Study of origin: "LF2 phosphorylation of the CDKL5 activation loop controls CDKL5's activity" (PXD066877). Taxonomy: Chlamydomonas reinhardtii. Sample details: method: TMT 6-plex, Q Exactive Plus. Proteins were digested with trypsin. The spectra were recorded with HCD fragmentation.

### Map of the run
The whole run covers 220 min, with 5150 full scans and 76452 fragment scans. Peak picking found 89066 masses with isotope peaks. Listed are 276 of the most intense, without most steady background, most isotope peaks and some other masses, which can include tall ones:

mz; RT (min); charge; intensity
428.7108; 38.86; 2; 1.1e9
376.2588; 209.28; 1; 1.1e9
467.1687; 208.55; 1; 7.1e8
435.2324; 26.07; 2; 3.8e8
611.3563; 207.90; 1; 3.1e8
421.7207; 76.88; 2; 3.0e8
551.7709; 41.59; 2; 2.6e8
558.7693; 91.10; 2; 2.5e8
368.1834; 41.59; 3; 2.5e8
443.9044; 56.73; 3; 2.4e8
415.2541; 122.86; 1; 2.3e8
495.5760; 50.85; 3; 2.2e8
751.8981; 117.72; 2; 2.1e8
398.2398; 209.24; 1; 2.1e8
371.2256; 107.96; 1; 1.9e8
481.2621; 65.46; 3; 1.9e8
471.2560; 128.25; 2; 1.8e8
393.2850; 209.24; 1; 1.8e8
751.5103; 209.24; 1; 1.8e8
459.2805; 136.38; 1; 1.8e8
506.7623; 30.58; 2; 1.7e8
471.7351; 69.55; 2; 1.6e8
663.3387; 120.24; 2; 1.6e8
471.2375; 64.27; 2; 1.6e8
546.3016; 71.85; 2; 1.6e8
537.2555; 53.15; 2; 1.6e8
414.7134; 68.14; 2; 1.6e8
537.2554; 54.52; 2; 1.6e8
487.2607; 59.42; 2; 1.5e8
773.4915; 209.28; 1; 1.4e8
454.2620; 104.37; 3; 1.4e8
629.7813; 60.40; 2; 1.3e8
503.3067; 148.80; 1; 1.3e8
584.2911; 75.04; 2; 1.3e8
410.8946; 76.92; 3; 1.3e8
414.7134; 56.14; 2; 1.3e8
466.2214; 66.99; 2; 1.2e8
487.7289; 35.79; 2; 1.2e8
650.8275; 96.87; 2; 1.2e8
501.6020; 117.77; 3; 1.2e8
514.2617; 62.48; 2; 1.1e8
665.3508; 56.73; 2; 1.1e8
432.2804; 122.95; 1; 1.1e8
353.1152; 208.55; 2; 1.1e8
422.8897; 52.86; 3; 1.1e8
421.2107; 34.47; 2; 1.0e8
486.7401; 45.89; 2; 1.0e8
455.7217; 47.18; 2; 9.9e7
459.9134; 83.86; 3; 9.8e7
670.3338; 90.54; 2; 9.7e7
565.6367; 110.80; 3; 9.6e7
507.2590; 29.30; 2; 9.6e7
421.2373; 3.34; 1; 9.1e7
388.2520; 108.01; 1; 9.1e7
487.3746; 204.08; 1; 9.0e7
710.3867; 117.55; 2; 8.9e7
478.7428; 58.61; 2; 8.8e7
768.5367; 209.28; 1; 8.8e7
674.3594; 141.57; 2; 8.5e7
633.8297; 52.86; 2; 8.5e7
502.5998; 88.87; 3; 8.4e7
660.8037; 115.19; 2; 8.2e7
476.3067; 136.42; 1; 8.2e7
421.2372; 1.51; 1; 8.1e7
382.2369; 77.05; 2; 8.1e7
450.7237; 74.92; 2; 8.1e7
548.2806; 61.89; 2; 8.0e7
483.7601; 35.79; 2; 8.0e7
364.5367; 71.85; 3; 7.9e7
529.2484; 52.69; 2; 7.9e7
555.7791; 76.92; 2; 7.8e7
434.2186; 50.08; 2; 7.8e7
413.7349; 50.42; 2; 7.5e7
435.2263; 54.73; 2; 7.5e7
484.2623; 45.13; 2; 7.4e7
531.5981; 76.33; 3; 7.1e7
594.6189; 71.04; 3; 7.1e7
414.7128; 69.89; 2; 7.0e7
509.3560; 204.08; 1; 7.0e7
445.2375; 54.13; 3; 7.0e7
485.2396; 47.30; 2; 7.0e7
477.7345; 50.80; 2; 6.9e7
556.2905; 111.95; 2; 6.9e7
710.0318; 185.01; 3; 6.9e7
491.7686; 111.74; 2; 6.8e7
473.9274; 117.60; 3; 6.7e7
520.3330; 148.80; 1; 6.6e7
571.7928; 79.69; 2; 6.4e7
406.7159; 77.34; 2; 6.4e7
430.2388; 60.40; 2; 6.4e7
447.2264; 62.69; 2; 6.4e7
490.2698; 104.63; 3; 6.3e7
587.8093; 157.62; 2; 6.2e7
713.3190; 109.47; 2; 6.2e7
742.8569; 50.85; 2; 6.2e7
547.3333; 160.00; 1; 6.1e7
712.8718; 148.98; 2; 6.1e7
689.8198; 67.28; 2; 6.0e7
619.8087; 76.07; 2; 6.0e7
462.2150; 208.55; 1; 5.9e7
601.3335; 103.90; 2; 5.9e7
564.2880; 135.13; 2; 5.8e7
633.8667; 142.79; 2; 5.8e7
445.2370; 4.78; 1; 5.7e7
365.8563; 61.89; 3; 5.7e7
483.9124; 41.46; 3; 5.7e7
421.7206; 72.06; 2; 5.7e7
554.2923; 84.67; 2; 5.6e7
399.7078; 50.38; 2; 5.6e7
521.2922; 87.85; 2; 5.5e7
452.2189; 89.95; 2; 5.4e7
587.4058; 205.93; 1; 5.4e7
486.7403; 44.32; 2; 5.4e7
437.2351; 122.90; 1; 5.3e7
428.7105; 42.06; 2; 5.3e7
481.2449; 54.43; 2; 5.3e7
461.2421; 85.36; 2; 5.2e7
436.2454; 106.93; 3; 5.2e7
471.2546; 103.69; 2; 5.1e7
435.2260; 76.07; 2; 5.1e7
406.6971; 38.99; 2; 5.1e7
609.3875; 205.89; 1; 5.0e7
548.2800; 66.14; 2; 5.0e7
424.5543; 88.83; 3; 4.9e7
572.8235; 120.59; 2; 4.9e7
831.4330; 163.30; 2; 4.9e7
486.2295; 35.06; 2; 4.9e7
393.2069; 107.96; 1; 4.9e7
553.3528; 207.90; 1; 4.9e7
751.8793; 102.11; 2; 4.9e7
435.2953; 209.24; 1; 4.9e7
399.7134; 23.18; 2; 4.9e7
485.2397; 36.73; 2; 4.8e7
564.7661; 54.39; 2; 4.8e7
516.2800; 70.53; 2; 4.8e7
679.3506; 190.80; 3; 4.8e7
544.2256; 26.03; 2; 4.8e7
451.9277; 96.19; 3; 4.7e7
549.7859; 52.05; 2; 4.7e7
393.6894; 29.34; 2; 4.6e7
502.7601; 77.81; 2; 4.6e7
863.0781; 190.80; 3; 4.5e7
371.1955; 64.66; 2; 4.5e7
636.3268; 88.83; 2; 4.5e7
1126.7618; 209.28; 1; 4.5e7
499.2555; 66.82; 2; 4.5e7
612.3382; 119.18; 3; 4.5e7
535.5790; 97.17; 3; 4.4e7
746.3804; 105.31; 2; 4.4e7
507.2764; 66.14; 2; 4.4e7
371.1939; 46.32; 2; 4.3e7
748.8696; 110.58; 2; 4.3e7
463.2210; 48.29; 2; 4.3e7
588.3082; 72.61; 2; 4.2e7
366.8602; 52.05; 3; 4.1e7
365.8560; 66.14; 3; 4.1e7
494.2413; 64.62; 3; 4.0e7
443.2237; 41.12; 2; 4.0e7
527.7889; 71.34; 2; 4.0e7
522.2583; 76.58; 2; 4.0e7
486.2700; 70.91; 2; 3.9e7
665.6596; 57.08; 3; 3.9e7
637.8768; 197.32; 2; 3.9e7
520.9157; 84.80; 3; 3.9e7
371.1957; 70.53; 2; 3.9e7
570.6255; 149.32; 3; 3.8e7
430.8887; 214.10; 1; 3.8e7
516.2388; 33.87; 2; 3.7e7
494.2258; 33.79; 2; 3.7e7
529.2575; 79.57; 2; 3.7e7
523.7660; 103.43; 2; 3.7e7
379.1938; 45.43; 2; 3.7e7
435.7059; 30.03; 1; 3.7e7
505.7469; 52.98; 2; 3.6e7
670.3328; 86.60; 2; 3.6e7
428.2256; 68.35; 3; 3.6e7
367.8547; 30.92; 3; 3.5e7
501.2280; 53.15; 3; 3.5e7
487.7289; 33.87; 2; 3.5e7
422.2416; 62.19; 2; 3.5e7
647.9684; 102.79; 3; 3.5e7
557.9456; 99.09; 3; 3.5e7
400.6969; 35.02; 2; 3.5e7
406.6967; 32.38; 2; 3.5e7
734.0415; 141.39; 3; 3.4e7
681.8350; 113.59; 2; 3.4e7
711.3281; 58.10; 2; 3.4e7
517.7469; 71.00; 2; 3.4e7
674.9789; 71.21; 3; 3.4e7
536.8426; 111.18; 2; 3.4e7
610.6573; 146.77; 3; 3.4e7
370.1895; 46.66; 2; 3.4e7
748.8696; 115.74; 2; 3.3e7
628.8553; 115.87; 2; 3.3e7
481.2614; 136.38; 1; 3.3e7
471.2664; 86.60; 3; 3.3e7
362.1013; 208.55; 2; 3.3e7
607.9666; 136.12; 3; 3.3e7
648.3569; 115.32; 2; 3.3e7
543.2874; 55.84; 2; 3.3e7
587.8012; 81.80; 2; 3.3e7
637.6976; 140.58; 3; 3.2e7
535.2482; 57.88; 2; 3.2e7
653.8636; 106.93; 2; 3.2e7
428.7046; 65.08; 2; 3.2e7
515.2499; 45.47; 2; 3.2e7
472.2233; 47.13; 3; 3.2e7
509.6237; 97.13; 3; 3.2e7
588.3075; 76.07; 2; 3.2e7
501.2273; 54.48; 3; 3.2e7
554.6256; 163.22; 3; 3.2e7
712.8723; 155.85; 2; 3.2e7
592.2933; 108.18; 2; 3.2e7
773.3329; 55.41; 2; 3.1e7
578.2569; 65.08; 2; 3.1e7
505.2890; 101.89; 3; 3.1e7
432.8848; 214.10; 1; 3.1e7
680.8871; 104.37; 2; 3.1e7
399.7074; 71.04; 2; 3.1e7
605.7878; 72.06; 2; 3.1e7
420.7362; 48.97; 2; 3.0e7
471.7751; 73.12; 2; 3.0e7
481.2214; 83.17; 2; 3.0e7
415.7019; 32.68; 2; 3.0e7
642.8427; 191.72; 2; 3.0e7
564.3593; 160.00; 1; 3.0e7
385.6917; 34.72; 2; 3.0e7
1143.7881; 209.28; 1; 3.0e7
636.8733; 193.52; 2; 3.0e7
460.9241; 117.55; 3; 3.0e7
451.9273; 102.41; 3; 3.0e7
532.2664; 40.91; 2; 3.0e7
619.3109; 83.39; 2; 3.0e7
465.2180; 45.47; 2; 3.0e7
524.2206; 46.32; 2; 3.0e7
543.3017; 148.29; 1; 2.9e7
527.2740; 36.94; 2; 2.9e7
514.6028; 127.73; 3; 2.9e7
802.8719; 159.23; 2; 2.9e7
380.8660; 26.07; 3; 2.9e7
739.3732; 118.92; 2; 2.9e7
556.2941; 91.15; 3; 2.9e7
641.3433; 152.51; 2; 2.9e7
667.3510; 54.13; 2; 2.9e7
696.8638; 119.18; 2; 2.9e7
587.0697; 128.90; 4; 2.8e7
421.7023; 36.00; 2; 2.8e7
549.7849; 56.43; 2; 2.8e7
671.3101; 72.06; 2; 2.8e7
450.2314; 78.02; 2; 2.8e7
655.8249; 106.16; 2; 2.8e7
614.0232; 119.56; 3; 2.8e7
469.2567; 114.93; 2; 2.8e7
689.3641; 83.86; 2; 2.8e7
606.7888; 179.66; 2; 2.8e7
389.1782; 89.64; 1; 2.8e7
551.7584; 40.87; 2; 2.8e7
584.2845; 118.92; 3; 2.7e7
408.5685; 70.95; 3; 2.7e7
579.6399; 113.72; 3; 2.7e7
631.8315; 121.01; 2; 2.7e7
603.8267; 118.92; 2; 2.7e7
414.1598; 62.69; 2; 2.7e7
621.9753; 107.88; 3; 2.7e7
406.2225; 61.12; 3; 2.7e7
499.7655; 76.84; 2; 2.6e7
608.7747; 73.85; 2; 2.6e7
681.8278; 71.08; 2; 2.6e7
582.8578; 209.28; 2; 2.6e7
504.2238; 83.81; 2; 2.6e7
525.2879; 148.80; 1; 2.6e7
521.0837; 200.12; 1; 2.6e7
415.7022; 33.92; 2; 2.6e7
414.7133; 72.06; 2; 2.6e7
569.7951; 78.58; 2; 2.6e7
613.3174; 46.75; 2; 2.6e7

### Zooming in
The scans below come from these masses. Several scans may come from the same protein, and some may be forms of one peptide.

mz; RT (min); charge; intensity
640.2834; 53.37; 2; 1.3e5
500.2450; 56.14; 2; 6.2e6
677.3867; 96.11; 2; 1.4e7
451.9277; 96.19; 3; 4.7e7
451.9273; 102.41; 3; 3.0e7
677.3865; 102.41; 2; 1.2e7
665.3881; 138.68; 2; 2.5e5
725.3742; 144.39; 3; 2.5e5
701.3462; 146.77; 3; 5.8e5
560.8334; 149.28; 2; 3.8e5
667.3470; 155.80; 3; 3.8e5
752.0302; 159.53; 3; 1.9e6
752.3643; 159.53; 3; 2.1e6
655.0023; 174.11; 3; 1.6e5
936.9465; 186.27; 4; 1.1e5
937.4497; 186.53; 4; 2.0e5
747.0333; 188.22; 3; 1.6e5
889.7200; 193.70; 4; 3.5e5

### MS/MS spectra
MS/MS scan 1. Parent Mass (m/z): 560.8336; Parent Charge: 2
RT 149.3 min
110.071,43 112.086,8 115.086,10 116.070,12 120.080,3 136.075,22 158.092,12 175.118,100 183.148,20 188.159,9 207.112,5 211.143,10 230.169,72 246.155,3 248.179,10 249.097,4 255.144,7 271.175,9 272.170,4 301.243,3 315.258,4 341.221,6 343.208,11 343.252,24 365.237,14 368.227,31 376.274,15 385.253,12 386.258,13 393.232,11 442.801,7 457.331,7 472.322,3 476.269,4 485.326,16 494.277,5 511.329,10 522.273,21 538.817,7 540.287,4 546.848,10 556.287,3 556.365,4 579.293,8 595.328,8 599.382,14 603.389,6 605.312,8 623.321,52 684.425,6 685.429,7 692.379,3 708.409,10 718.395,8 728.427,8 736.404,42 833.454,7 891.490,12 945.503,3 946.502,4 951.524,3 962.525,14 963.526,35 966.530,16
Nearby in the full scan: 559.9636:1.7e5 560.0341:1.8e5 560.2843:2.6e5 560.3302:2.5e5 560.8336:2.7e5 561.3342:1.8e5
Assigned peaks: 112.086 (immonium R-NH3), 136.075 (immonium Y), 158.092 (y1-NH3), 175.118 (y1), 183.148 (internal LP-CO), 211.143 (internal LP), 230.169 (cleaved tag), 271.175 (y2-NH3), 365.237 (a1), 368.227 (y3-NH3), 385.253 (y3), 393.232 (b1), 494.277 (a2), 522.273 (b2), 595.328 (a3), 599.382 (y5), 605.312 (b3-H2O), 623.321 (b3), 708.409 (a4), 718.395 (b4-H2O), 728.427 (y6), 736.404 (b4), 833.454 (b5)
Potential peptides:
1. (tmt)-YETLPIR [very strong, 99%]
Protein: Uncharacterized protein (CHLRE_11g467561v5, A8JF23)

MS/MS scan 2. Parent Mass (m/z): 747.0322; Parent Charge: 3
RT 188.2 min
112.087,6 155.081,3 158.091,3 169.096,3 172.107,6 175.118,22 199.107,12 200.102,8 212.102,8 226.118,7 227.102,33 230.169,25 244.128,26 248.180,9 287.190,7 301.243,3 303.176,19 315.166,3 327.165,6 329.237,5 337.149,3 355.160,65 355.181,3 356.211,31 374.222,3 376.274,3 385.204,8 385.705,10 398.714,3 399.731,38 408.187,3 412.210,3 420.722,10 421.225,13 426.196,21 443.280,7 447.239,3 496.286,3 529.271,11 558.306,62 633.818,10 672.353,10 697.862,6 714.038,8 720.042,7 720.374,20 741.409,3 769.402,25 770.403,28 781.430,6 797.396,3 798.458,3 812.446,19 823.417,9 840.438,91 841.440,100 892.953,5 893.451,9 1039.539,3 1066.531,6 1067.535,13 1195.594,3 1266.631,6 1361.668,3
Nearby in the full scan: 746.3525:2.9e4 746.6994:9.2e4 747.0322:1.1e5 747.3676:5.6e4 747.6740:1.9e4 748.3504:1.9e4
Assigned peaks: 112.087 (immonium R-NH3), 158.091 (y1-NH3), 175.118 (y1), 230.169 (cleaved tag), 287.190 (b1), 303.176 (y2), 327.165 (internal PQT), 337.149 (internal PEQ-H2O), 355.160 (internal PEQ), 356.211 (b2-H3PO4), 399.731 (y6++), 426.196 (a2), 496.286 (internal LRPE), 529.271 (y4), 672.353 (y11++), 714.038 (precursor-H3PO4+++), 781.430 (y6-NH3), 797.396 (b6-H3PO4), 798.458 (y6), 892.953 (y15++), 893.451 (y15++ isotope)
Potential peptides:
1. (tmt)-GS(ph)PQTDMSLVDLRPEQR picked at isotope +1 [weak, 60%]
2. (tmt)-GSPQT(ph)DMSLVDLRPEQR picked at isotope +1 [very weak, 25%]
Positional isomers that this scan does not fully resolve.
Protein: Uncharacterized protein (CHLRE_11g467561v5, A8JF23)

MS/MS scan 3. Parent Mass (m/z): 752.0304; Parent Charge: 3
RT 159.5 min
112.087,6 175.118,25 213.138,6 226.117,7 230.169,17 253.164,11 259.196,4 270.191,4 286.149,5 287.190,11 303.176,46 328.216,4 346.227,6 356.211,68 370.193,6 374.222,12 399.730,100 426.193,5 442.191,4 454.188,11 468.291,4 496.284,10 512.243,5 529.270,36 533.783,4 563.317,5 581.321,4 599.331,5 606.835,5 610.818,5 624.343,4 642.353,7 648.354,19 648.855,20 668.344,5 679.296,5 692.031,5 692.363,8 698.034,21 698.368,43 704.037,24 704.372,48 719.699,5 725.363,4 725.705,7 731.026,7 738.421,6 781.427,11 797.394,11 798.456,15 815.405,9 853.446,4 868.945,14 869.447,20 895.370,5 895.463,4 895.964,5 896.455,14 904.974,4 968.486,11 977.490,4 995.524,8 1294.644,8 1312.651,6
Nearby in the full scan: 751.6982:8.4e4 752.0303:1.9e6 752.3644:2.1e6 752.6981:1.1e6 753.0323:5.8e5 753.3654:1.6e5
Assigned peaks: 112.087 (immonium R-NH3), 175.118 (y1), 226.117 (internal PQ), 230.169 (cleaved tag), 259.196 (a1), 270.191 (internal LR), 286.149 (y2-NH3), 287.190 (b1), 303.176 (y2), 356.211 (b2-H3PO4), 399.730 (y6++), 426.193 (a2), 442.191 (internal PQTD), 454.188 (b2), 496.284 (internal LRPE), 512.243 (y4-NH3), 529.270 (y4), 563.317 (y9++), 581.321 (b4-H3PO4), 606.835 (y10++), 668.344 (y5-NH3), 679.296 (b4), 781.427 (y6-NH3), 797.394 (b6-H3PO4), 798.456 (y6), 895.370 (b6), 895.463 (y7-H2O), 896.455 (y7-NH3), 995.524 (y8-NH3)
Potential peptides:
1. (tmt)-GS(ph)PQTDM(ox)SLVDLRPEQR [strong, 95%]
Protein: Uncharacterized protein (CHLRE_11g467561v5, A8JF23)

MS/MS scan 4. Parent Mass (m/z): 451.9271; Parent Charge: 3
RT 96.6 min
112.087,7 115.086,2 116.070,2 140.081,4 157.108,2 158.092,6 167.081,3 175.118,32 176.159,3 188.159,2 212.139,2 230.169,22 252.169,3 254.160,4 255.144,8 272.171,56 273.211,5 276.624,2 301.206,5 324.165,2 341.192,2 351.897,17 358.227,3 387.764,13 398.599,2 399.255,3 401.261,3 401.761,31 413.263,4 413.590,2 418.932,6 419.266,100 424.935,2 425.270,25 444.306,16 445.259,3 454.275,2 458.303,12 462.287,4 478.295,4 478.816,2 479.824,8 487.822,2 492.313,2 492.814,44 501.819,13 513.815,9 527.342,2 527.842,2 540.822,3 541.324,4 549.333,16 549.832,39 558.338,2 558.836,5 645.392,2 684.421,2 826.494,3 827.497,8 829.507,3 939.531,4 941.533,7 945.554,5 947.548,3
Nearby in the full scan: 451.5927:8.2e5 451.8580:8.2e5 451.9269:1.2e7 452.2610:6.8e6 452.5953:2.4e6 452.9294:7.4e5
Assigned peaks: 112.087 (immonium R-NH3), 157.108 (y1-H2O), 158.092 (y1-NH3), 175.118 (y1), 230.169 (cleaved tag), 254.160 (y2-H2O), 255.144 (y2-NH3), 272.171 (y2), 273.211 (a1), 301.206 (b1), 341.192 (y3-H3PO4), 358.227 (b2), 401.761 (b4++), 419.266 (precursor-H3PO4+++), 445.259 (b3), 454.275 (y4-H3PO4), 458.303 (b5++), 478.295 (y7-H3PO4++), 492.814 (b6-H3PO4++)
Potential peptides:
1. (tmt)-AGSK(tmt)LS(ph)PR [very strong, 99%]
Protein: Calcium-transporting ATPase (CHLRE_12g505350v5, A0A2K3D2Z5)

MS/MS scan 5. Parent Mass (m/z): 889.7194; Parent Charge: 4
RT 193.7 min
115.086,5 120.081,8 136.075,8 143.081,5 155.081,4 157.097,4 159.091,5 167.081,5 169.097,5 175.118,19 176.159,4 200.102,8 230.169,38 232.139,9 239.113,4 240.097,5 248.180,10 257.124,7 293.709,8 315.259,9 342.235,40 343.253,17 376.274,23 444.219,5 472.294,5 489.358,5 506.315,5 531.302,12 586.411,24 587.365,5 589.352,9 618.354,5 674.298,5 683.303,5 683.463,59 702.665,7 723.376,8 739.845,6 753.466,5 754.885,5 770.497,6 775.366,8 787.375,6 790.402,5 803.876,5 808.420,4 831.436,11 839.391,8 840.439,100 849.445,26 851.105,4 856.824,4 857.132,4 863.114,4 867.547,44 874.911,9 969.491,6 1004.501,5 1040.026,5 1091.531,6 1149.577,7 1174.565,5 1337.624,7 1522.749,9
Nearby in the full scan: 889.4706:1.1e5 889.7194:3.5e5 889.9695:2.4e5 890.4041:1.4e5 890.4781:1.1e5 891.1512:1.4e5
Assigned peaks: 115.086 (internal AA-CO), 136.075 (immonium Y), 143.081 (internal AA), 200.102 (internal QA), 230.169 (cleaved tag), 257.124 (internal QQ), 293.709 (y3++), 342.235 (y4++), 376.274 (y1), 489.358 (y2), 586.411 (y3), 618.354 (b3-H2O), 674.298 (b9-H2O++), 683.303 (b9++), 683.463 (y4), 739.845 (b10++), 753.466 (y5-NH3), 754.885 (b12-H3PO4++), 770.497 (y5), 775.366 (b11++), 790.402 (b13-H3PO4++), 803.876 (b12++), 839.391 (b13++), 867.547 (y6), 874.911 (b14++), 1004.501 (b18-H3PO4++), 1040.026 (b19-H3PO4++)
Potential peptides:
1. (tmt)-RYSYSS(ph)PSQLAGAATGQAAAAQQLPSPPLK(tmt) picked at isotope +1 [moderate, 65%]
2. (tmt)-RYSYSSPS(ph)QLAGAATGQAAAAQQLPSPPLK(tmt) picked at isotope +1 [very weak, 10%]
3. (tmt)-RYSYS(ph)SPSQLAGAATGQAAAAQQLPSPPLK(tmt) picked at isotope +1 [very weak, 10%]
Positional isomers that this scan does not fully resolve.
Protein: Cyclic nucleotide-binding domain-containing protein (CHLRE_09g401950v5, A0A2K3DCR2)

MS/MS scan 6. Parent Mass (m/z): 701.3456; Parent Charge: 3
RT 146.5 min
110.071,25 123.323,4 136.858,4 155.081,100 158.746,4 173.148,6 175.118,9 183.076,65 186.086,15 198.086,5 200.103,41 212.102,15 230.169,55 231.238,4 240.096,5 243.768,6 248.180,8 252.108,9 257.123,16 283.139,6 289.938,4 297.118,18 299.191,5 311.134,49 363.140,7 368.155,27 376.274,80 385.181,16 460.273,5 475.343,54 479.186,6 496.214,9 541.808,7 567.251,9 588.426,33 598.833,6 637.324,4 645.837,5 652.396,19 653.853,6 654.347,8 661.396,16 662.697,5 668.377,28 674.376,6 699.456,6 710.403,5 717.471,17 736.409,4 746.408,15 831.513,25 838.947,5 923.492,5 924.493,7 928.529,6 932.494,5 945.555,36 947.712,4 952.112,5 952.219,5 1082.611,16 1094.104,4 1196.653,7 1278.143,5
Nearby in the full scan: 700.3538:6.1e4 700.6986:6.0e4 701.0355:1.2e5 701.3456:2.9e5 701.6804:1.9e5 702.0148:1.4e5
Assigned peaks: 110.071 (immonium H), 183.076 (b2-H3PO4), 186.086 (internal QG), 200.103 (internal AQ), 230.169 (cleaved tag), 252.108 (internal NH), 257.123 (internal AQG), 311.134 (b3-H3PO4), 368.155 (b4-H3PO4), 376.274 (y1), 385.181 (internal AQGQ), 475.343 (y2), 496.214 (b5-H3PO4), 541.808 (y7++), 567.251 (b6-H3PO4), 588.426 (y3), 598.833 (y8++), 653.853 (y9-H2O++), 654.347 (y9-NH3++), 699.456 (y4-H2O), 710.403 (y10-H2O++), 717.471 (y4), 746.408 (y11-NH3++), 831.513 (y5), 838.947 (y13-NH3++), 928.529 (y6-NH3), 945.555 (y6), 1082.611 (y7), 1196.653 (y8)
Potential peptides:
1. (ac)-S(ph)AQGQALQNHNNELVK(tmt) [very strong, 99%]
Protein: Microtubule nucleation factor SSNA1 (SSNA1, Q9XF62)

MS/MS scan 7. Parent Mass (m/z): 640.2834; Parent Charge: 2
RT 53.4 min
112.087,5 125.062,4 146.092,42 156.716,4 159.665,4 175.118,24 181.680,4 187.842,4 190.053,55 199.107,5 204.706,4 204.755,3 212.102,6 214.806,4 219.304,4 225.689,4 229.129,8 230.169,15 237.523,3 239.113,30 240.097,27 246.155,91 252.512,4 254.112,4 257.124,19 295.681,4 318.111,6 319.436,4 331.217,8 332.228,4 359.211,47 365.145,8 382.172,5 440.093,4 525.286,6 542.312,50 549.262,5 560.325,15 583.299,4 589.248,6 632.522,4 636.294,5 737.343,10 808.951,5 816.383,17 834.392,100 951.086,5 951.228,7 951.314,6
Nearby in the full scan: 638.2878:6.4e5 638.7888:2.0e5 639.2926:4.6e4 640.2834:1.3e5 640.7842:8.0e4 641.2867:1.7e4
Assigned peaks: 112.087 (immonium R-NH3), 175.118 (y1), 190.053 (b1), 199.107 (internal PT), 229.129 (y2-NH3), 246.155 (y2), 254.112 (b2-CH4SO), 257.124 (internal QQ), 318.111 (b2), 382.172 (b3-CH4SO), 549.262 (y5), 589.248 (internal PTSSTD), 636.294 (y6), 737.343 (y7), 816.383 (y8-H2O), 834.392 (y8)
Potential peptides:
1. (ac)-M(ox)QQPTSSTDAR [very strong, 99%]
Protein: Uncharacterized protein (CHLRE_14g613550v5, A0A2K3CXE3)

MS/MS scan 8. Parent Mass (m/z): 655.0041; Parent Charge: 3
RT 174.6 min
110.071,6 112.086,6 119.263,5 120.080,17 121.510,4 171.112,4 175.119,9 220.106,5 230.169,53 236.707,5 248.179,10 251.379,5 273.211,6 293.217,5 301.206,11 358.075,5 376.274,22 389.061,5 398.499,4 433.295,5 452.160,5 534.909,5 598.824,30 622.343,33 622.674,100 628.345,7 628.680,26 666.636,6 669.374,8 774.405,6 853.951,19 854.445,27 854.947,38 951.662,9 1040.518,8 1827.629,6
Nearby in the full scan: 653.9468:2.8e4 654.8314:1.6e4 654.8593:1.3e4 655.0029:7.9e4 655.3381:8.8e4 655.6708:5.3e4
Assigned peaks: -
Potential peptides: unidentified

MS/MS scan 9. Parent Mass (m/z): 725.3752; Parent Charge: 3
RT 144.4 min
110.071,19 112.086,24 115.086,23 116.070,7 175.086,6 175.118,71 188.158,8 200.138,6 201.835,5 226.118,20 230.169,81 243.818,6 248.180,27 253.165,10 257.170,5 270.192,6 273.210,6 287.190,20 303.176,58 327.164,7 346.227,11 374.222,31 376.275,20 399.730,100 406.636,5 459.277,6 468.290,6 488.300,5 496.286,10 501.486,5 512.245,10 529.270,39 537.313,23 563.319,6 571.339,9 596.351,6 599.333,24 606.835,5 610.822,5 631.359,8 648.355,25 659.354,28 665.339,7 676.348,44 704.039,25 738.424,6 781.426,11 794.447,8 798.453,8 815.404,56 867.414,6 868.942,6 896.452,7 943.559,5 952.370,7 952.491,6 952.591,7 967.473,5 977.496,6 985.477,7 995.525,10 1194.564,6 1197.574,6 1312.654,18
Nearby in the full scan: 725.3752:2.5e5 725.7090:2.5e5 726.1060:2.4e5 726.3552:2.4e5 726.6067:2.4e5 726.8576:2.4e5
Relative to scan 3, the neutral mass is about 79.97 Da lighter. Recurring here: that scan's b1, y1, y2, y4, y6, y6++, y9++ and y10++. Moved by the same mass: scan 3's b2 to 374.222, b4 to 599.333, b6 to 815.404.
Assigned peaks: 112.086 (immonium R-NH3), 175.118 (y1), 226.118 (internal PQ), 230.169 (cleaved tag), 270.192 (internal LR), 287.190 (b1), 303.176 (y2), 327.164 (internal PQT), 346.227 (a2), 374.222 (b2), 399.730 (y6++), 496.286 (internal LRPE), 512.245 (y4-NH3), 529.270 (y4), 563.319 (y9++), 571.339 (a4), 599.333 (b4), 606.835 (y10++), 704.039 (precursor-CH4SO+++), 781.426 (y6-NH3), 798.453 (y6), 815.404 (b6), 896.452 (y7-NH3), 985.477 (b8-CH4SO), 995.525 (y8-NH3), 1312.654 (b11-CH4SO)
Potential peptides:
1. (tmt)-GSPQTDM(ox)SLVDLRPEQR [very strong, 99%]
Protein: Uncharacterized protein (CHLRE_11g467561v5, A8JF23)

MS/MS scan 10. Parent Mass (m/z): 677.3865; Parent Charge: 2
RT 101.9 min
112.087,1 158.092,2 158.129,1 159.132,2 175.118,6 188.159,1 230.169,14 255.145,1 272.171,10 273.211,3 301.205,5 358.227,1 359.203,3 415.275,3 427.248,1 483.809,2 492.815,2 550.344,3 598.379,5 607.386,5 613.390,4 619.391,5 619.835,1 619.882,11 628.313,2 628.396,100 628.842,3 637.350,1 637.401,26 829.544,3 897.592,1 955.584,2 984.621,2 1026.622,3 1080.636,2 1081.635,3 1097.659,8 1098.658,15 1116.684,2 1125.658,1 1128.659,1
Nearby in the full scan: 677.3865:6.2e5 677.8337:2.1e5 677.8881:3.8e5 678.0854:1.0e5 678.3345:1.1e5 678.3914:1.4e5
Same neutral mass as scan 4, in a different charge state, but 5 min later. A modification may sit on another residue here, which would move the fragments between the two sites. Recurring here: scan 4's b1, b2, y1 and y2.
Assigned peaks: 112.087 (immonium R-NH3), 158.092 (y1-NH3), 175.118 (y1), 230.169 (cleaved tag), 255.145 (y2-NH3), 272.171 (y2), 273.211 (a1), 301.205 (b1), 358.227 (b2), 359.203 (y3), 415.275 (y5++), 427.248 (b3-H3PO4), 492.815 (b6-H3PO4++), 628.396 (precursor-H3PO4++), 829.544 (y5), 897.592 (b5-H3PO4), 955.584 (y7-H3PO4), 984.621 (b6-H3PO4)
Potential peptides:
1. (tmt)-AGS(ph)K(tmt)LSPR [very strong, 99%]
Protein: Calcium-transporting ATPase (CHLRE_12g505350v5, A0A2K3D2Z5)

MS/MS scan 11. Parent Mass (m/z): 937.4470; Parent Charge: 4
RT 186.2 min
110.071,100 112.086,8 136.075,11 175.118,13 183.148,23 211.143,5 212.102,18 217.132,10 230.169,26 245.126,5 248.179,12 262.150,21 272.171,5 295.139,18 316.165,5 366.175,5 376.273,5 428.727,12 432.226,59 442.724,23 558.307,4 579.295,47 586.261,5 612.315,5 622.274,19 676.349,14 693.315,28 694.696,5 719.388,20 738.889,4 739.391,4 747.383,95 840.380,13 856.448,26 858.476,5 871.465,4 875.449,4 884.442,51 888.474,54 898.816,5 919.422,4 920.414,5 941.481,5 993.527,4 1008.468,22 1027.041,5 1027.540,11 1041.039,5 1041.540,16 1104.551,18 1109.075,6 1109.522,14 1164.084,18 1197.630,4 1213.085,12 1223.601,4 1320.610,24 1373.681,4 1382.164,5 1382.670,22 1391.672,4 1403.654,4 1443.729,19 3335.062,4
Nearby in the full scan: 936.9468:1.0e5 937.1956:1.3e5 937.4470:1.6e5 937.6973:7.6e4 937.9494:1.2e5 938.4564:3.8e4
Assigned peaks: 110.071 (immonium H), 112.086 (immonium R-NH3), 136.075 (immonium Y), 175.118 (y1), 183.148 (internal PI-CO), 211.143 (internal PI), 212.102 (internal PN), 230.169 (cleaved tag), 245.126 (y2-NH3), 262.150 (y2), 316.165 (internal FPA), 432.226 (b2), 442.724 (b6++), 579.295 (b3), 612.315 (b9++), 622.274 (y6), 676.349 (b4), 693.315 (y7), 719.388 (a5), 738.889 (b11++), 739.391 (b11++ isotope), 747.383 (b5), 840.380 (y8), 856.448 (a6), 871.465 (b14++), 884.442 (b6), 919.422 (y9-H2O), 920.414 (y9-NH3), 1008.468 (y10), 1041.039 (b18++), 1041.540 (b18++ isotope), 1109.522 (y11), 1164.084 (b20-H3PO4++), 1213.085 (b20++), 1320.610 (y13), 1382.164 (y27-H3PO4++), 1382.670 (y27-H3PO4++ isotope), 1403.654 (y14-H3PO4)
Potential peptides:
1. (tmt)-SDFPAHPIEPRPPAPGGQYT(ph)PNTAPFAGSSESR picked at isotope +2 [very strong, 98%]
Protein: Uncharacterized protein (CHLRE_14g613550v5, A0A2K3CXE3)

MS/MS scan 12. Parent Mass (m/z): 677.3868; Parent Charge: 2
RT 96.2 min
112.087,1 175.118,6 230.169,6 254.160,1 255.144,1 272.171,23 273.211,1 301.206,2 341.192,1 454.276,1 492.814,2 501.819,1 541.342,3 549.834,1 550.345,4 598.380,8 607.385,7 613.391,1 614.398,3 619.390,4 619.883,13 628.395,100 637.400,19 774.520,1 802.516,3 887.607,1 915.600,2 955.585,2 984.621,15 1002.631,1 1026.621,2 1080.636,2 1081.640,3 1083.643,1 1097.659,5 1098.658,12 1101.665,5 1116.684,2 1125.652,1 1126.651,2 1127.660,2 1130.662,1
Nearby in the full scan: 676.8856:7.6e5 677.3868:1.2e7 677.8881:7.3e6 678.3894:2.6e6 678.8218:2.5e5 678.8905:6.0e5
Same neutral mass as scan 4, at another charge and at about the same time. Recurring here: scan 4's b1, y1 and y2.
Assigned peaks: 112.087 (immonium R-NH3), 175.118 (y1), 230.169 (cleaved tag), 254.160 (y2-H2O), 255.144 (y2-NH3), 272.171 (y2), 273.211 (a1), 301.206 (b1), 341.192 (y3-H3PO4), 454.276 (y4-H3PO4), 492.814 (b6-H3PO4++), 541.342 (b7-H3PO4++), 628.395 (precursor-H3PO4++), 774.520 (a4), 802.516 (b4), 887.607 (a5), 915.600 (b5), 955.585 (y7-H3PO4), 984.621 (b6-H3PO4)
Potential peptides:
1. (tmt)-AGSK(tmt)LS(ph)PR [very strong, 99%]
Protein: Calcium-transporting ATPase (CHLRE_12g505350v5, A0A2K3D2Z5)

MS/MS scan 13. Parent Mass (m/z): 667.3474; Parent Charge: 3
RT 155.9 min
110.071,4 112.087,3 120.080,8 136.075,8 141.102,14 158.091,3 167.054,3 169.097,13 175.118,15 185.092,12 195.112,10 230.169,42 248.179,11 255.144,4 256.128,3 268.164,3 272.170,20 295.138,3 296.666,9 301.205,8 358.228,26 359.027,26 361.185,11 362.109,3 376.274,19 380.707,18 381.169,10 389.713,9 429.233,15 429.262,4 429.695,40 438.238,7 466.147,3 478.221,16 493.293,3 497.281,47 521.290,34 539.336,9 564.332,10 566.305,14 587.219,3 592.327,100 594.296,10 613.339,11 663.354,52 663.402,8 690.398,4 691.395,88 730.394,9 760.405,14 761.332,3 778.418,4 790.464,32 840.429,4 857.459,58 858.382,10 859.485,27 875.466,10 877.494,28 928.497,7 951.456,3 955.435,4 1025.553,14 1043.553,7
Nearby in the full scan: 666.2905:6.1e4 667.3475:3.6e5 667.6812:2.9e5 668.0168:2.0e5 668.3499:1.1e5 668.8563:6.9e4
Assigned peaks: 112.087 (immonium R-NH3), 136.075 (immonium Y), 141.102 (internal PA-CO), 158.091 (y1-NH3), 169.097 (internal PA), 175.118 (y1), 185.092 (internal SP), 195.112 (internal PP), 230.169 (cleaved tag), 255.144 (y2-NH3), 256.128 (internal SPA), 272.170 (y2), 358.228 (b1), 362.109 (internal PPS(ph)), 380.707 (y7-H3PO4++), 381.169 (y6++), 429.233 (y8-H3PO4++), 429.695 (y7++), 478.221 (y8++), 493.293 (a2), 497.281 (y4), 521.290 (b2), 564.332 (a3), 566.305 (y5-H3PO4), 587.219 (internal PPS(ph)PQ), 592.327 (b3), 663.354 (y6-H3PO4), 663.402 (a4), 691.395 (b4), 760.405 (y7-H3PO4), 761.332 (y6), 790.464 (b5), 857.459 (y8-H3PO4), 858.382 (y7), 859.485 (b6-H2O), 877.494 (b6), 928.497 (y9-H3PO4), 955.435 (y8), 1025.553 (y10-H3PO4)
Potential peptides:
1. (tmt)-QYAVVSPAPPPS(ph)PQPR [very strong, 99%]
Protein: Cyclic nucleotide-binding domain-containing protein (CHLRE_09g401950v5, A0A2K3DCR2)

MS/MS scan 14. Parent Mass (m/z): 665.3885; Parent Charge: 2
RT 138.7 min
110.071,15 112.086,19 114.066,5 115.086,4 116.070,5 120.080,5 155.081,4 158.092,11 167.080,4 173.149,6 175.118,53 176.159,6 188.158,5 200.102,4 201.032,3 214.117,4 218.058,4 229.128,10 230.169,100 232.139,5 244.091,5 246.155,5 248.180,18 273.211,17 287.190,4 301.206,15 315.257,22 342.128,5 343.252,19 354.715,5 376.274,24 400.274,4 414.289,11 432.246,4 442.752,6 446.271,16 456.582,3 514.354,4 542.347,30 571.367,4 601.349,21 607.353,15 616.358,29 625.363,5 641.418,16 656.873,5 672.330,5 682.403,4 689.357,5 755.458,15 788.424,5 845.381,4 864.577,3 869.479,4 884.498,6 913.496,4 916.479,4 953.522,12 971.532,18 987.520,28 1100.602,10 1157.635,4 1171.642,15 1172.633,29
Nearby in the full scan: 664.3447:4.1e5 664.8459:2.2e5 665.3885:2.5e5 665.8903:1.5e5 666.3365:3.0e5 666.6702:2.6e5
Assigned peaks: 112.086 (immonium R-NH3), 158.092 (y1-NH3), 175.118 (y1), 229.128 (y2-NH3), 230.169 (cleaved tag), 246.155 (y2), 315.257 (a1), 343.252 (b1), 414.289 (b2), 446.271 (y4), 514.354 (a3), 542.347 (b3), 641.418 (b4), 656.873 (precursor-NH3++), 672.330 (y6-NH3), 689.357 (y6), 755.458 (b5), 788.424 (y7), 884.498 (b6), 916.479 (y8), 953.522 (b7-H2O), 971.532 (b7), 987.520 (y9)
Potential peptides:
1. (tmt)-LAQVNESIAR [very strong, 99%]
Protein: Microtubule nucleation factor SSNA1 (SSNA1, Q9XF62)

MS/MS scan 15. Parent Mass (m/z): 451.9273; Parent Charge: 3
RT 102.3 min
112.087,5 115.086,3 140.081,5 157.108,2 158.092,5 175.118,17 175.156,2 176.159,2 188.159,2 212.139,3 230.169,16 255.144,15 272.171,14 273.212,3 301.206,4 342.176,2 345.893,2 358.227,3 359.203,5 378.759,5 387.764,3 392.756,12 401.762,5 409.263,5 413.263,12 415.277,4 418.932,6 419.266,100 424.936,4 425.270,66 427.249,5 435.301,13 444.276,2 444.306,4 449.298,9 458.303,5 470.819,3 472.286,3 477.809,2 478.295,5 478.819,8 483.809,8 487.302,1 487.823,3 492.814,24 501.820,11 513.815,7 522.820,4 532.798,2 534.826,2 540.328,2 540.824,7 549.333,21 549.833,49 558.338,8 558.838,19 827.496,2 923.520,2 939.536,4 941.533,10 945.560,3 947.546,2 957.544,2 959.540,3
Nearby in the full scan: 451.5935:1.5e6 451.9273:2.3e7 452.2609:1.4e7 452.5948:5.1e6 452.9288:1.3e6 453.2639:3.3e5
Same precursor as scan 4, but 6 min later. A modification may sit on another residue here, which would move the fragments between the two sites. Shared peaks include that scan's b1, b2, y1 and y2.
Assigned peaks: 112.087 (immonium R-NH3), 157.108 (y1-H2O), 158.092 (y1-NH3), 175.118 (y1), 230.169 (cleaved tag), 255.144 (y2-NH3), 272.171 (y2), 273.212 (a1), 301.206 (b1), 342.176 (y3-NH3), 358.227 (b2), 359.203 (y3), 392.756 (b4-H3PO4++), 415.277 (y5++), 419.266 (precursor-H3PO4+++), 427.249 (b3-H3PO4), 449.298 (b5-H3PO4++), 472.286 (y4), 478.295 (y7-H3PO4++), 492.814 (b6-H3PO4++), 532.798 (b6-H2O++)
Potential peptides:
1. (tmt)-AGS(ph)K(tmt)LSPR [very strong, 99%]
Protein: Calcium-transporting ATPase (CHLRE_12g505350v5, A0A2K3D2Z5)

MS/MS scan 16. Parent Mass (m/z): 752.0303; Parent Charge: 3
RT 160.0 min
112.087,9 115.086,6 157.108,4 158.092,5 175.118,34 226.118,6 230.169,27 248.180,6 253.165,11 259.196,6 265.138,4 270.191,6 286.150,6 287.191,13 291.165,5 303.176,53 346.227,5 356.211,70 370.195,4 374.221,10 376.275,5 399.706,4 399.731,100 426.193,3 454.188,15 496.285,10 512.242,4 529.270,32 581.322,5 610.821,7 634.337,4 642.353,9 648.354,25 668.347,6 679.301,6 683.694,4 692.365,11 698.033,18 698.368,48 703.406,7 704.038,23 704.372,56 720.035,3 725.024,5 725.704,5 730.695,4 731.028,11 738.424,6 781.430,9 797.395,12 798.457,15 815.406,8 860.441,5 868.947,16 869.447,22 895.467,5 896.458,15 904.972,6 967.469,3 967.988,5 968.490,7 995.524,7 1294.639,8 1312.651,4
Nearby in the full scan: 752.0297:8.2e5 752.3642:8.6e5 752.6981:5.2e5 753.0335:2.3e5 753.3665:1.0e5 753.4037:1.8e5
Same precursor as scan 3. Shared peaks include that scan's b1, b2, b4, y1, y2, y4, y6 and y6++.
Assigned peaks: 112.087 (immonium R-NH3), 157.108 (y1-H2O), 158.092 (y1-NH3), 175.118 (y1), 226.118 (internal PQ), 230.169 (cleaved tag), 259.196 (a1), 265.138 (y4++), 270.191 (internal LR), 286.150 (y2-NH3), 287.191 (b1), 303.176 (y2), 356.211 (b2-H3PO4), 399.731 (y6++), 426.193 (a2), 454.188 (b2), 496.285 (internal LRPE), 512.242 (y4-NH3), 529.270 (y4), 581.322 (b4-H3PO4), 668.347 (y5-NH3), 679.301 (b4), 730.695 (precursor-CH4SO+++), 731.028 (precursor-CH4SO+++ isotope), 781.430 (y6-NH3), 797.395 (b6-H3PO4), 798.457 (y6), 895.467 (y7-H2O), 896.458 (y7-NH3), 995.524 (y8-NH3)
Potential peptides:
1. (tmt)-GS(ph)PQTDM(ox)SLVDLRPEQR [very strong, 99%]
Protein: Uncharacterized protein (CHLRE_11g467561v5, A8JF23)

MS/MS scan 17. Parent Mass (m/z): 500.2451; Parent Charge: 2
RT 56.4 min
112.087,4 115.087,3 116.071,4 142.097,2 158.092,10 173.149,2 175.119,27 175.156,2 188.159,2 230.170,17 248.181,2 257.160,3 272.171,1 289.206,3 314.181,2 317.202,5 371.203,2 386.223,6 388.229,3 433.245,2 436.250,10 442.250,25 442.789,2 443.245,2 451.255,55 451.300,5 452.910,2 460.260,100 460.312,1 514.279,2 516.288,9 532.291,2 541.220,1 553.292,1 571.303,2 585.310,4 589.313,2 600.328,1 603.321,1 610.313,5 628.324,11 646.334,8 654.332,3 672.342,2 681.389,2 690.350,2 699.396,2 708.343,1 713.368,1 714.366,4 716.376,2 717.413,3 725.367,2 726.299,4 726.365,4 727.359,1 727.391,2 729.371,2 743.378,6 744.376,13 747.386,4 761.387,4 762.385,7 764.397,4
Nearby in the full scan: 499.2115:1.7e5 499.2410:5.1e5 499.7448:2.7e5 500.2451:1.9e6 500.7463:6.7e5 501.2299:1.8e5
Assigned peaks: 112.087 (immonium R-NH3), 158.092 (y1-NH3), 175.119 (y1), 230.170 (cleaved tag), 257.160 (y2-NH3), 289.206 (a1), 314.181 (y3-NH3), 317.202 (b1), 371.203 (y4-NH3), 386.223 (b2-H3PO4), 388.229 (y4), 443.245 (b3-H3PO4), 451.255 (precursor-H3PO4++), 514.279 (b4-H3PO4), 516.288 (y6), 541.220 (b3), 571.303 (b5-H3PO4), 585.310 (y7-H3PO4), 628.324 (b6-H3PO4), 726.299 (b6), 727.391 (b7-H3PO4)
Potential peptides:
1. (tmt)-SS(ph)GAGGVR [strong, 90%]
2. (tmt)-S(ph)SGAGGVR [very weak, 5%]
Positional isomers that this scan does not fully resolve.
Protein: Cyclic nucleotide-binding domain-containing protein (CHLRE_09g401950v5, A0A2K3DCR2)

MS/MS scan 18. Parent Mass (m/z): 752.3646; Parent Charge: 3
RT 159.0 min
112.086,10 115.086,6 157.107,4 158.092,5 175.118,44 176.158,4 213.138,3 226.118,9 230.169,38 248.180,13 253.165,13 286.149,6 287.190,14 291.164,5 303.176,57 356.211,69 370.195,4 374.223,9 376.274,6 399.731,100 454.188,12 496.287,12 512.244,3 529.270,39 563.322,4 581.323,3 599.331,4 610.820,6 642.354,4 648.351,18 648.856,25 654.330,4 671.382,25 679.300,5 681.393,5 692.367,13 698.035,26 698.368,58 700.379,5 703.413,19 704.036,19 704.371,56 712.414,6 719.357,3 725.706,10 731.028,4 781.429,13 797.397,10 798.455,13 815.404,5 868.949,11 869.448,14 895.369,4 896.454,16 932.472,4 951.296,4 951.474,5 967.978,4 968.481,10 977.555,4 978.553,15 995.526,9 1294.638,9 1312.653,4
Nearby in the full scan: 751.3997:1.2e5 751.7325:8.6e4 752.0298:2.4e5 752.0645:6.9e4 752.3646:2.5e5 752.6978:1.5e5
Assigned peaks: 112.086 (immonium R-NH3), 157.107 (y1-H2O), 158.092 (y1-NH3), 175.118 (y1), 226.118 (internal PQ), 230.169 (cleaved tag), 286.149 (y2-NH3), 287.190 (b1), 303.176 (y2), 356.211 (b2-H3PO4), 399.731 (y6++), 454.188 (b2), 496.287 (internal LRPE), 512.244 (y4-NH3), 529.270 (y4), 563.322 (y9++), 581.323 (b4-H3PO4), 679.300 (b4), 781.429 (y6-NH3), 797.397 (b6-H3PO4), 798.455 (y6), 895.369 (b6), 896.454 (y7-NH3), 995.526 (y8-NH3)
Potential peptides:
1. (tmt)-GS(ph)PQTDM(ox)SLVDLRPEQR picked at isotope +1 [strong, 85%]
2. (tmt)-GSPQTDM(ox)S(ph)LVDLRPEQR picked at isotope +1 [very weak, 10%]
Positional isomers that this scan does not fully resolve.
Protein: Uncharacterized protein (CHLRE_11g467561v5, A8JF23)

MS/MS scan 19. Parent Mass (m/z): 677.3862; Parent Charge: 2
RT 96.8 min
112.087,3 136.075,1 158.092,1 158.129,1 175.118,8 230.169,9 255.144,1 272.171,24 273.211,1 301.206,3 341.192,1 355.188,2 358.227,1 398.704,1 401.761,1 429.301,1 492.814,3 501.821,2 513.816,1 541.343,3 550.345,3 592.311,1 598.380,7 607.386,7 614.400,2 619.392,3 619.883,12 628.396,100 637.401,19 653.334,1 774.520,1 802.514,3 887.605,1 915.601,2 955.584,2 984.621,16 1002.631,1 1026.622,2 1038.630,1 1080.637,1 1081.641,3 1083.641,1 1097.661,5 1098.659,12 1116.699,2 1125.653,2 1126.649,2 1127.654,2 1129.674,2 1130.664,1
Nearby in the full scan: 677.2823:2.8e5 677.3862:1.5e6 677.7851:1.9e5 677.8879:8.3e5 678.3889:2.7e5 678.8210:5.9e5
The same precursor as scan 10, but 5 min earlier. A modification may sit on another residue here, which would move the fragments between the two sites. The peaks in common include scan 10's b1, b2, y1 and y2.
Assigned peaks: 112.087 (immonium R-NH3), 158.092 (y1-NH3), 175.118 (y1), 230.169 (cleaved tag), 255.144 (y2-NH3), 272.171 (y2), 273.211 (a1), 301.206 (b1), 341.192 (y3-H3PO4), 358.227 (b2), 401.761 (b4++), 492.814 (b6-H3PO4++), 541.343 (b7-H3PO4++), 628.396 (precursor-H3PO4++), 774.520 (a4), 802.514 (b4), 887.605 (a5), 915.601 (b5), 955.584 (y7-H3PO4), 984.621 (b6-H3PO4)
Potential peptides:
1. (tmt)-AGSK(tmt)LS(ph)PR [very strong, 99%]
Protein: Calcium-transporting ATPase (CHLRE_12g505350v5, A0A2K3D2Z5)

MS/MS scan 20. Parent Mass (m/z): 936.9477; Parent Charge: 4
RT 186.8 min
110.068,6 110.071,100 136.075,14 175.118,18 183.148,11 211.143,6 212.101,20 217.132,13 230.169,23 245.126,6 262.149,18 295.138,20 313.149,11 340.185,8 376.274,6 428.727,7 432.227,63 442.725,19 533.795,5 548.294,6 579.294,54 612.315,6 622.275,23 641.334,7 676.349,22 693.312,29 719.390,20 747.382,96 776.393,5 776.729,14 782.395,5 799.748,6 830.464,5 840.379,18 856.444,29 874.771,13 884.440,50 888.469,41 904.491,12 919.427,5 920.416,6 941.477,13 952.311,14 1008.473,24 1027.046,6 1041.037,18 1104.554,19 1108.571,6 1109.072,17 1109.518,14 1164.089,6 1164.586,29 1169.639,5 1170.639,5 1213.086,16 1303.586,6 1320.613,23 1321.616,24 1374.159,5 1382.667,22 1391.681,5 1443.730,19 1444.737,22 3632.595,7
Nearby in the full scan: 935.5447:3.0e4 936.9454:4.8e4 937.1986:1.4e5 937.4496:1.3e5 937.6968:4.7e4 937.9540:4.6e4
Assigned peaks: 110.071 (immonium H), 136.075 (immonium Y), 175.118 (y1), 183.148 (internal PI-CO), 211.143 (internal PI), 212.101 (internal PN), 230.169 (cleaved tag), 245.126 (y2-NH3), 262.149 (y2), 295.138 (internal PNT-H2O), 313.149 (internal PNT), 340.185 (internal PIE), 432.227 (b2), 442.725 (b6++), 579.294 (b3), 612.315 (b9++), 622.275 (y6), 676.349 (b4), 693.312 (y7), 719.390 (a5), 747.382 (b5), 840.379 (y8), 856.444 (a6), 884.440 (b6), 919.427 (y9-H2O), 1008.473 (y10), 1041.037 (b18++), 1109.518 (y11), 1164.089 (b20-H3PO4++), 1213.086 (b20++), 1303.586 (y13-NH3), 1320.613 (y13), 1321.616 (y13 isotope)
Potential peptides:
1. (tmt)-SDFPAHPIEPRPPAPGGQYT(ph)PNTAPFAGSSESR [strong, 95%]
Protein: Uncharacterized protein (CHLRE_14g613550v5, A0A2K3CXE3)

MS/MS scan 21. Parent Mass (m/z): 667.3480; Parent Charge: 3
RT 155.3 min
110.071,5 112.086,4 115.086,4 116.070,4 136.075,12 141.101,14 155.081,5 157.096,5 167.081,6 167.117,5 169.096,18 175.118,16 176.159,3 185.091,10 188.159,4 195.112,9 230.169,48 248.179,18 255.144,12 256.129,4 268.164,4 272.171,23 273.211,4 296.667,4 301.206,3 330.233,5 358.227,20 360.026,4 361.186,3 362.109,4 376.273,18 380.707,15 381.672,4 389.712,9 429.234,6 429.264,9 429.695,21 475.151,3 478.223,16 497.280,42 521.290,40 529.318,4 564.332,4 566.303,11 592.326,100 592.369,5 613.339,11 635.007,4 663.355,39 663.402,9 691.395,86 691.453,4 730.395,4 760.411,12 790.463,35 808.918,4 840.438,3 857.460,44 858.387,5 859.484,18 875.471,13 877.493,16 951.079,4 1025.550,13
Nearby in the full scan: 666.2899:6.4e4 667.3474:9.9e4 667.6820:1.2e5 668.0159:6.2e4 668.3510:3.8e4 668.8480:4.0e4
Same precursor as scan 13. Recurring here: scan 13's b5, b6, y1, y2, y4, y7, y7++ and y8++.
Assigned peaks: 112.086 (immonium R-NH3), 136.075 (immonium Y), 141.101 (internal PA-CO), 157.096 (internal SP-CO), 167.081 (internal SP-H2O), 167.117 (internal PP-CO), 169.096 (internal PA), 175.118 (y1), 185.091 (internal SP), 195.112 (internal PP), 230.169 (cleaved tag), 255.144 (y2-NH3), 256.129 (internal SPA), 272.171 (y2), 330.233 (a1), 358.227 (b1), 362.109 (internal PPS(ph)), 380.707 (y7-H3PO4++), 429.234 (y8-H3PO4++), 429.695 (y7++), 478.223 (y8++), 497.280 (y4), 521.290 (b2), 564.332 (a3), 566.303 (y5-H3PO4), 592.326 (b3), 663.355 (y6-H3PO4), 663.402 (a4), 691.395 (b4), 760.411 (y7-H3PO4), 790.463 (b5), 857.460 (y8-H3PO4), 858.387 (y7), 859.484 (b6-H2O), 877.493 (b6), 1025.550 (y10-H3PO4)
Potential peptides:
1. (tmt)-QYAVVSPAPPPS(ph)PQPR [very strong, 99%]
Protein: Cyclic nucleotide-binding domain-containing protein (CHLRE_09g401950v5, A0A2K3DCR2)

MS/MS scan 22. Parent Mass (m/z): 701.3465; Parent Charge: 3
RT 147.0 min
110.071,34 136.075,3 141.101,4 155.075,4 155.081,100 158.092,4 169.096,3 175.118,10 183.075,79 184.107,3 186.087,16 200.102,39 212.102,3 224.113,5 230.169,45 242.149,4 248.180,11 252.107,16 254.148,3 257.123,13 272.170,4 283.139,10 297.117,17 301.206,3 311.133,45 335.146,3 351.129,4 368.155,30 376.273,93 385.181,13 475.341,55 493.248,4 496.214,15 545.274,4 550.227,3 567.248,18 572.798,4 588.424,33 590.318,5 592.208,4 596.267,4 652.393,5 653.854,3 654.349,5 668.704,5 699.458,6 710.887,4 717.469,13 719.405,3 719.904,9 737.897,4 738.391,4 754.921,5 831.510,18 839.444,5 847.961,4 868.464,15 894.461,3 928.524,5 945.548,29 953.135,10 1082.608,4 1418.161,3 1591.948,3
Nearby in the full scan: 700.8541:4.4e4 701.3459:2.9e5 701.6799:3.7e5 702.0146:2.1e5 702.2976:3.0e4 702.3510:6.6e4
Same precursor as scan 6. The peaks in common include scan 6's y1, y2, y3, y4, y5, y6 and y7.
Assigned peaks: 110.071 (immonium H), 158.092 (internal QG-CO), 183.075 (b2-H3PO4), 186.087 (internal QG), 200.102 (internal AQ), 224.113 (internal NH-CO), 230.169 (cleaved tag), 242.149 (internal LQ), 252.107 (internal NH), 257.123 (internal AQG), 311.133 (b3-H3PO4), 368.155 (b4-H3PO4), 376.273 (y1), 385.181 (internal AQGQ), 475.341 (y2), 493.248 (internal LQNH), 496.214 (b5-H3PO4), 567.248 (b6-H3PO4), 588.424 (y3), 590.318 (y8-NH3++), 653.854 (y9-H2O++), 654.349 (y9-NH3++), 699.458 (y4-H2O), 710.887 (y10-NH3++), 717.469 (y4), 719.405 (y10++), 754.921 (y11++), 831.510 (y5), 928.524 (y6-NH3), 945.548 (y6), 1082.608 (y7)
Potential peptides:
1. (ac)-S(ph)AQGQALQNHNNELVK(tmt) [very strong, 99%]
Protein: Microtubule nucleation factor SSNA1 (SSNA1, Q9XF62)

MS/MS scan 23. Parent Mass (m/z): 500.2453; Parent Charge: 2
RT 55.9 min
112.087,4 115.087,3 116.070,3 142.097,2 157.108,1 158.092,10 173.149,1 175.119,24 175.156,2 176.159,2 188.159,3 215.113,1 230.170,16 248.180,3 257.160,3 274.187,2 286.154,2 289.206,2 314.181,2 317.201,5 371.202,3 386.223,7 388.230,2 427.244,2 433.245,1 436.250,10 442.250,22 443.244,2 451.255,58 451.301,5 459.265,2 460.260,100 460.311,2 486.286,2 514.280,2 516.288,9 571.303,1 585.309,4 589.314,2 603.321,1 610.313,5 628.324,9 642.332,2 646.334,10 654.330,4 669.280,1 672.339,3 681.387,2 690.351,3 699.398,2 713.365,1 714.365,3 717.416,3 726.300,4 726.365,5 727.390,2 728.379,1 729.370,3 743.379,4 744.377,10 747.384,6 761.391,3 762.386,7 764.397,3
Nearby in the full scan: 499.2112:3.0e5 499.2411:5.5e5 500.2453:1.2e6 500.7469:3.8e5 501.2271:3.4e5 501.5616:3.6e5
Same precursor as scan 17. Recurring here: scan 17's b1, b6, y1, y4 and y6.
Assigned peaks: 112.087 (immonium R-NH3), 157.108 (y1-H2O), 158.092 (y1-NH3), 175.119 (y1), 230.170 (cleaved tag), 257.160 (y2-NH3), 274.187 (y2), 289.206 (a1), 314.181 (y3-NH3), 317.201 (b1), 371.202 (y4-NH3), 386.223 (b2-H3PO4), 388.230 (y4), 443.244 (b3-H3PO4), 451.255 (precursor-H3PO4++), 459.265 (y5), 514.280 (b4-H3PO4), 516.288 (y6), 571.303 (b5-H3PO4), 585.309 (y7-H3PO4), 628.324 (b6-H3PO4), 669.280 (b5), 726.300 (b6), 727.390 (b7-H3PO4)
Potential peptides:
1. (tmt)-SS(ph)GAGGVR [strong, 90%]
2. (tmt)-S(ph)SGAGGVR [very weak, 5%]
Positional isomers that this scan does not fully resolve.
Protein: Cyclic nucleotide-binding domain-containing protein (CHLRE_09g401950v5, A0A2K3DCR2)

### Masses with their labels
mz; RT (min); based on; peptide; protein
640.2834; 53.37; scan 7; (ac)-M(ox)QQPTSSTDAR; Uncharacterized protein (A0A2K3CXE3)
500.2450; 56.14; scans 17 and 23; (tmt)-SS(ph)GAGGVR (site uncertain); Cyclic nucleotide-binding domain-containing protein (A0A2K3DCR2)
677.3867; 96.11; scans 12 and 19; (tmt)-AGSK(tmt)LS(ph)PR; Calcium-transporting ATPase (A0A2K3D2Z5)
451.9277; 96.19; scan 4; (tmt)-AGSK(tmt)LS(ph)PR; Calcium-transporting ATPase (A0A2K3D2Z5)
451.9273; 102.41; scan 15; (tmt)-AGS(ph)K(tmt)LSPR; Calcium-transporting ATPase (A0A2K3D2Z5)
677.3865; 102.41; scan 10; (tmt)-AGS(ph)K(tmt)LSPR; Calcium-transporting ATPase (A0A2K3D2Z5)
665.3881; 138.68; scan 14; (tmt)-LAQVNESIAR; SSNA1
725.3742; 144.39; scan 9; (tmt)-GSPQTDM(ox)SLVDLRPEQR; Uncharacterized protein (A8JF23)
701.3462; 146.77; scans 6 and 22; (ac)-S(ph)AQGQALQNHNNELVK(tmt); SSNA1
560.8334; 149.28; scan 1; (tmt)-YETLPIR; Uncharacterized protein (A8JF23)
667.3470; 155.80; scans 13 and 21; (tmt)-QYAVVSPAPPPS(ph)PQPR; Cyclic nucleotide-binding domain-containing protein (A0A2K3DCR2)
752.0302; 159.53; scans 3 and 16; (tmt)-GS(ph)PQTDM(ox)SLVDLRPEQR; Uncharacterized protein (A8JF23)
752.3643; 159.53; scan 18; (tmt)-GS(ph)PQTDM(ox)SLVDLRPEQR picked at isotope +1 (site uncertain); Uncharacterized protein (A8JF23)
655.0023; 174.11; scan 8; not assigned; -
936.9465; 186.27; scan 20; (tmt)-SDFPAHPIEPRPPAPGGQYT(ph)PNTAPFAGSSESR; Uncharacterized protein (A0A2K3CXE3)
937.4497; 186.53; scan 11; (tmt)-SDFPAHPIEPRPPAPGGQYT(ph)PNTAPFAGSSESR picked at isotope +2; Uncharacterized protein (A0A2K3CXE3)
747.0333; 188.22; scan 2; (tmt)-GS(ph)PQTDMSLVDLRPEQR picked at isotope +1 (site uncertain); Uncharacterized protein (A8JF23)
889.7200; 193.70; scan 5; (tmt)-RYSYSS(ph)PSQLAGAATGQAAAAQQLPSPPLK(tmt) picked at isotope +1 (site uncertain); Cyclic nucleotide-binding domain-containing protein (A0A2K3DCR2)

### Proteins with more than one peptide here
- Scans 1, 2, 3, 9, 16 and 18: 2 peptides of Uncharacterized protein (CHLRE_11g467561v5, A8JF23). These scans cover residues 53-59 and 101-117 of its 146 residues.
- Scans 5, 13, 17, 21 and 23: 3 peptides of Cyclic nucleotide-binding domain-containing protein (CHLRE_09g401950v5, A0A2K3DCR2). These scans cover residues 484-499, 1382-1411 and 1589-1596 of its 1776 residues.
- Scans 6, 14 and 22: 2 peptides of Microtubule nucleation factor SSNA1 (SSNA1, Q9XF62). These scans cover residues 2-17 and 54-63 of its 111 residues.
- Scans 7, 11 and 20: 2 peptides of Uncharacterized protein (CHLRE_14g613550v5, A0A2K3CXE3). These scans cover residues 1-11 and 206-238 of its 288 residues.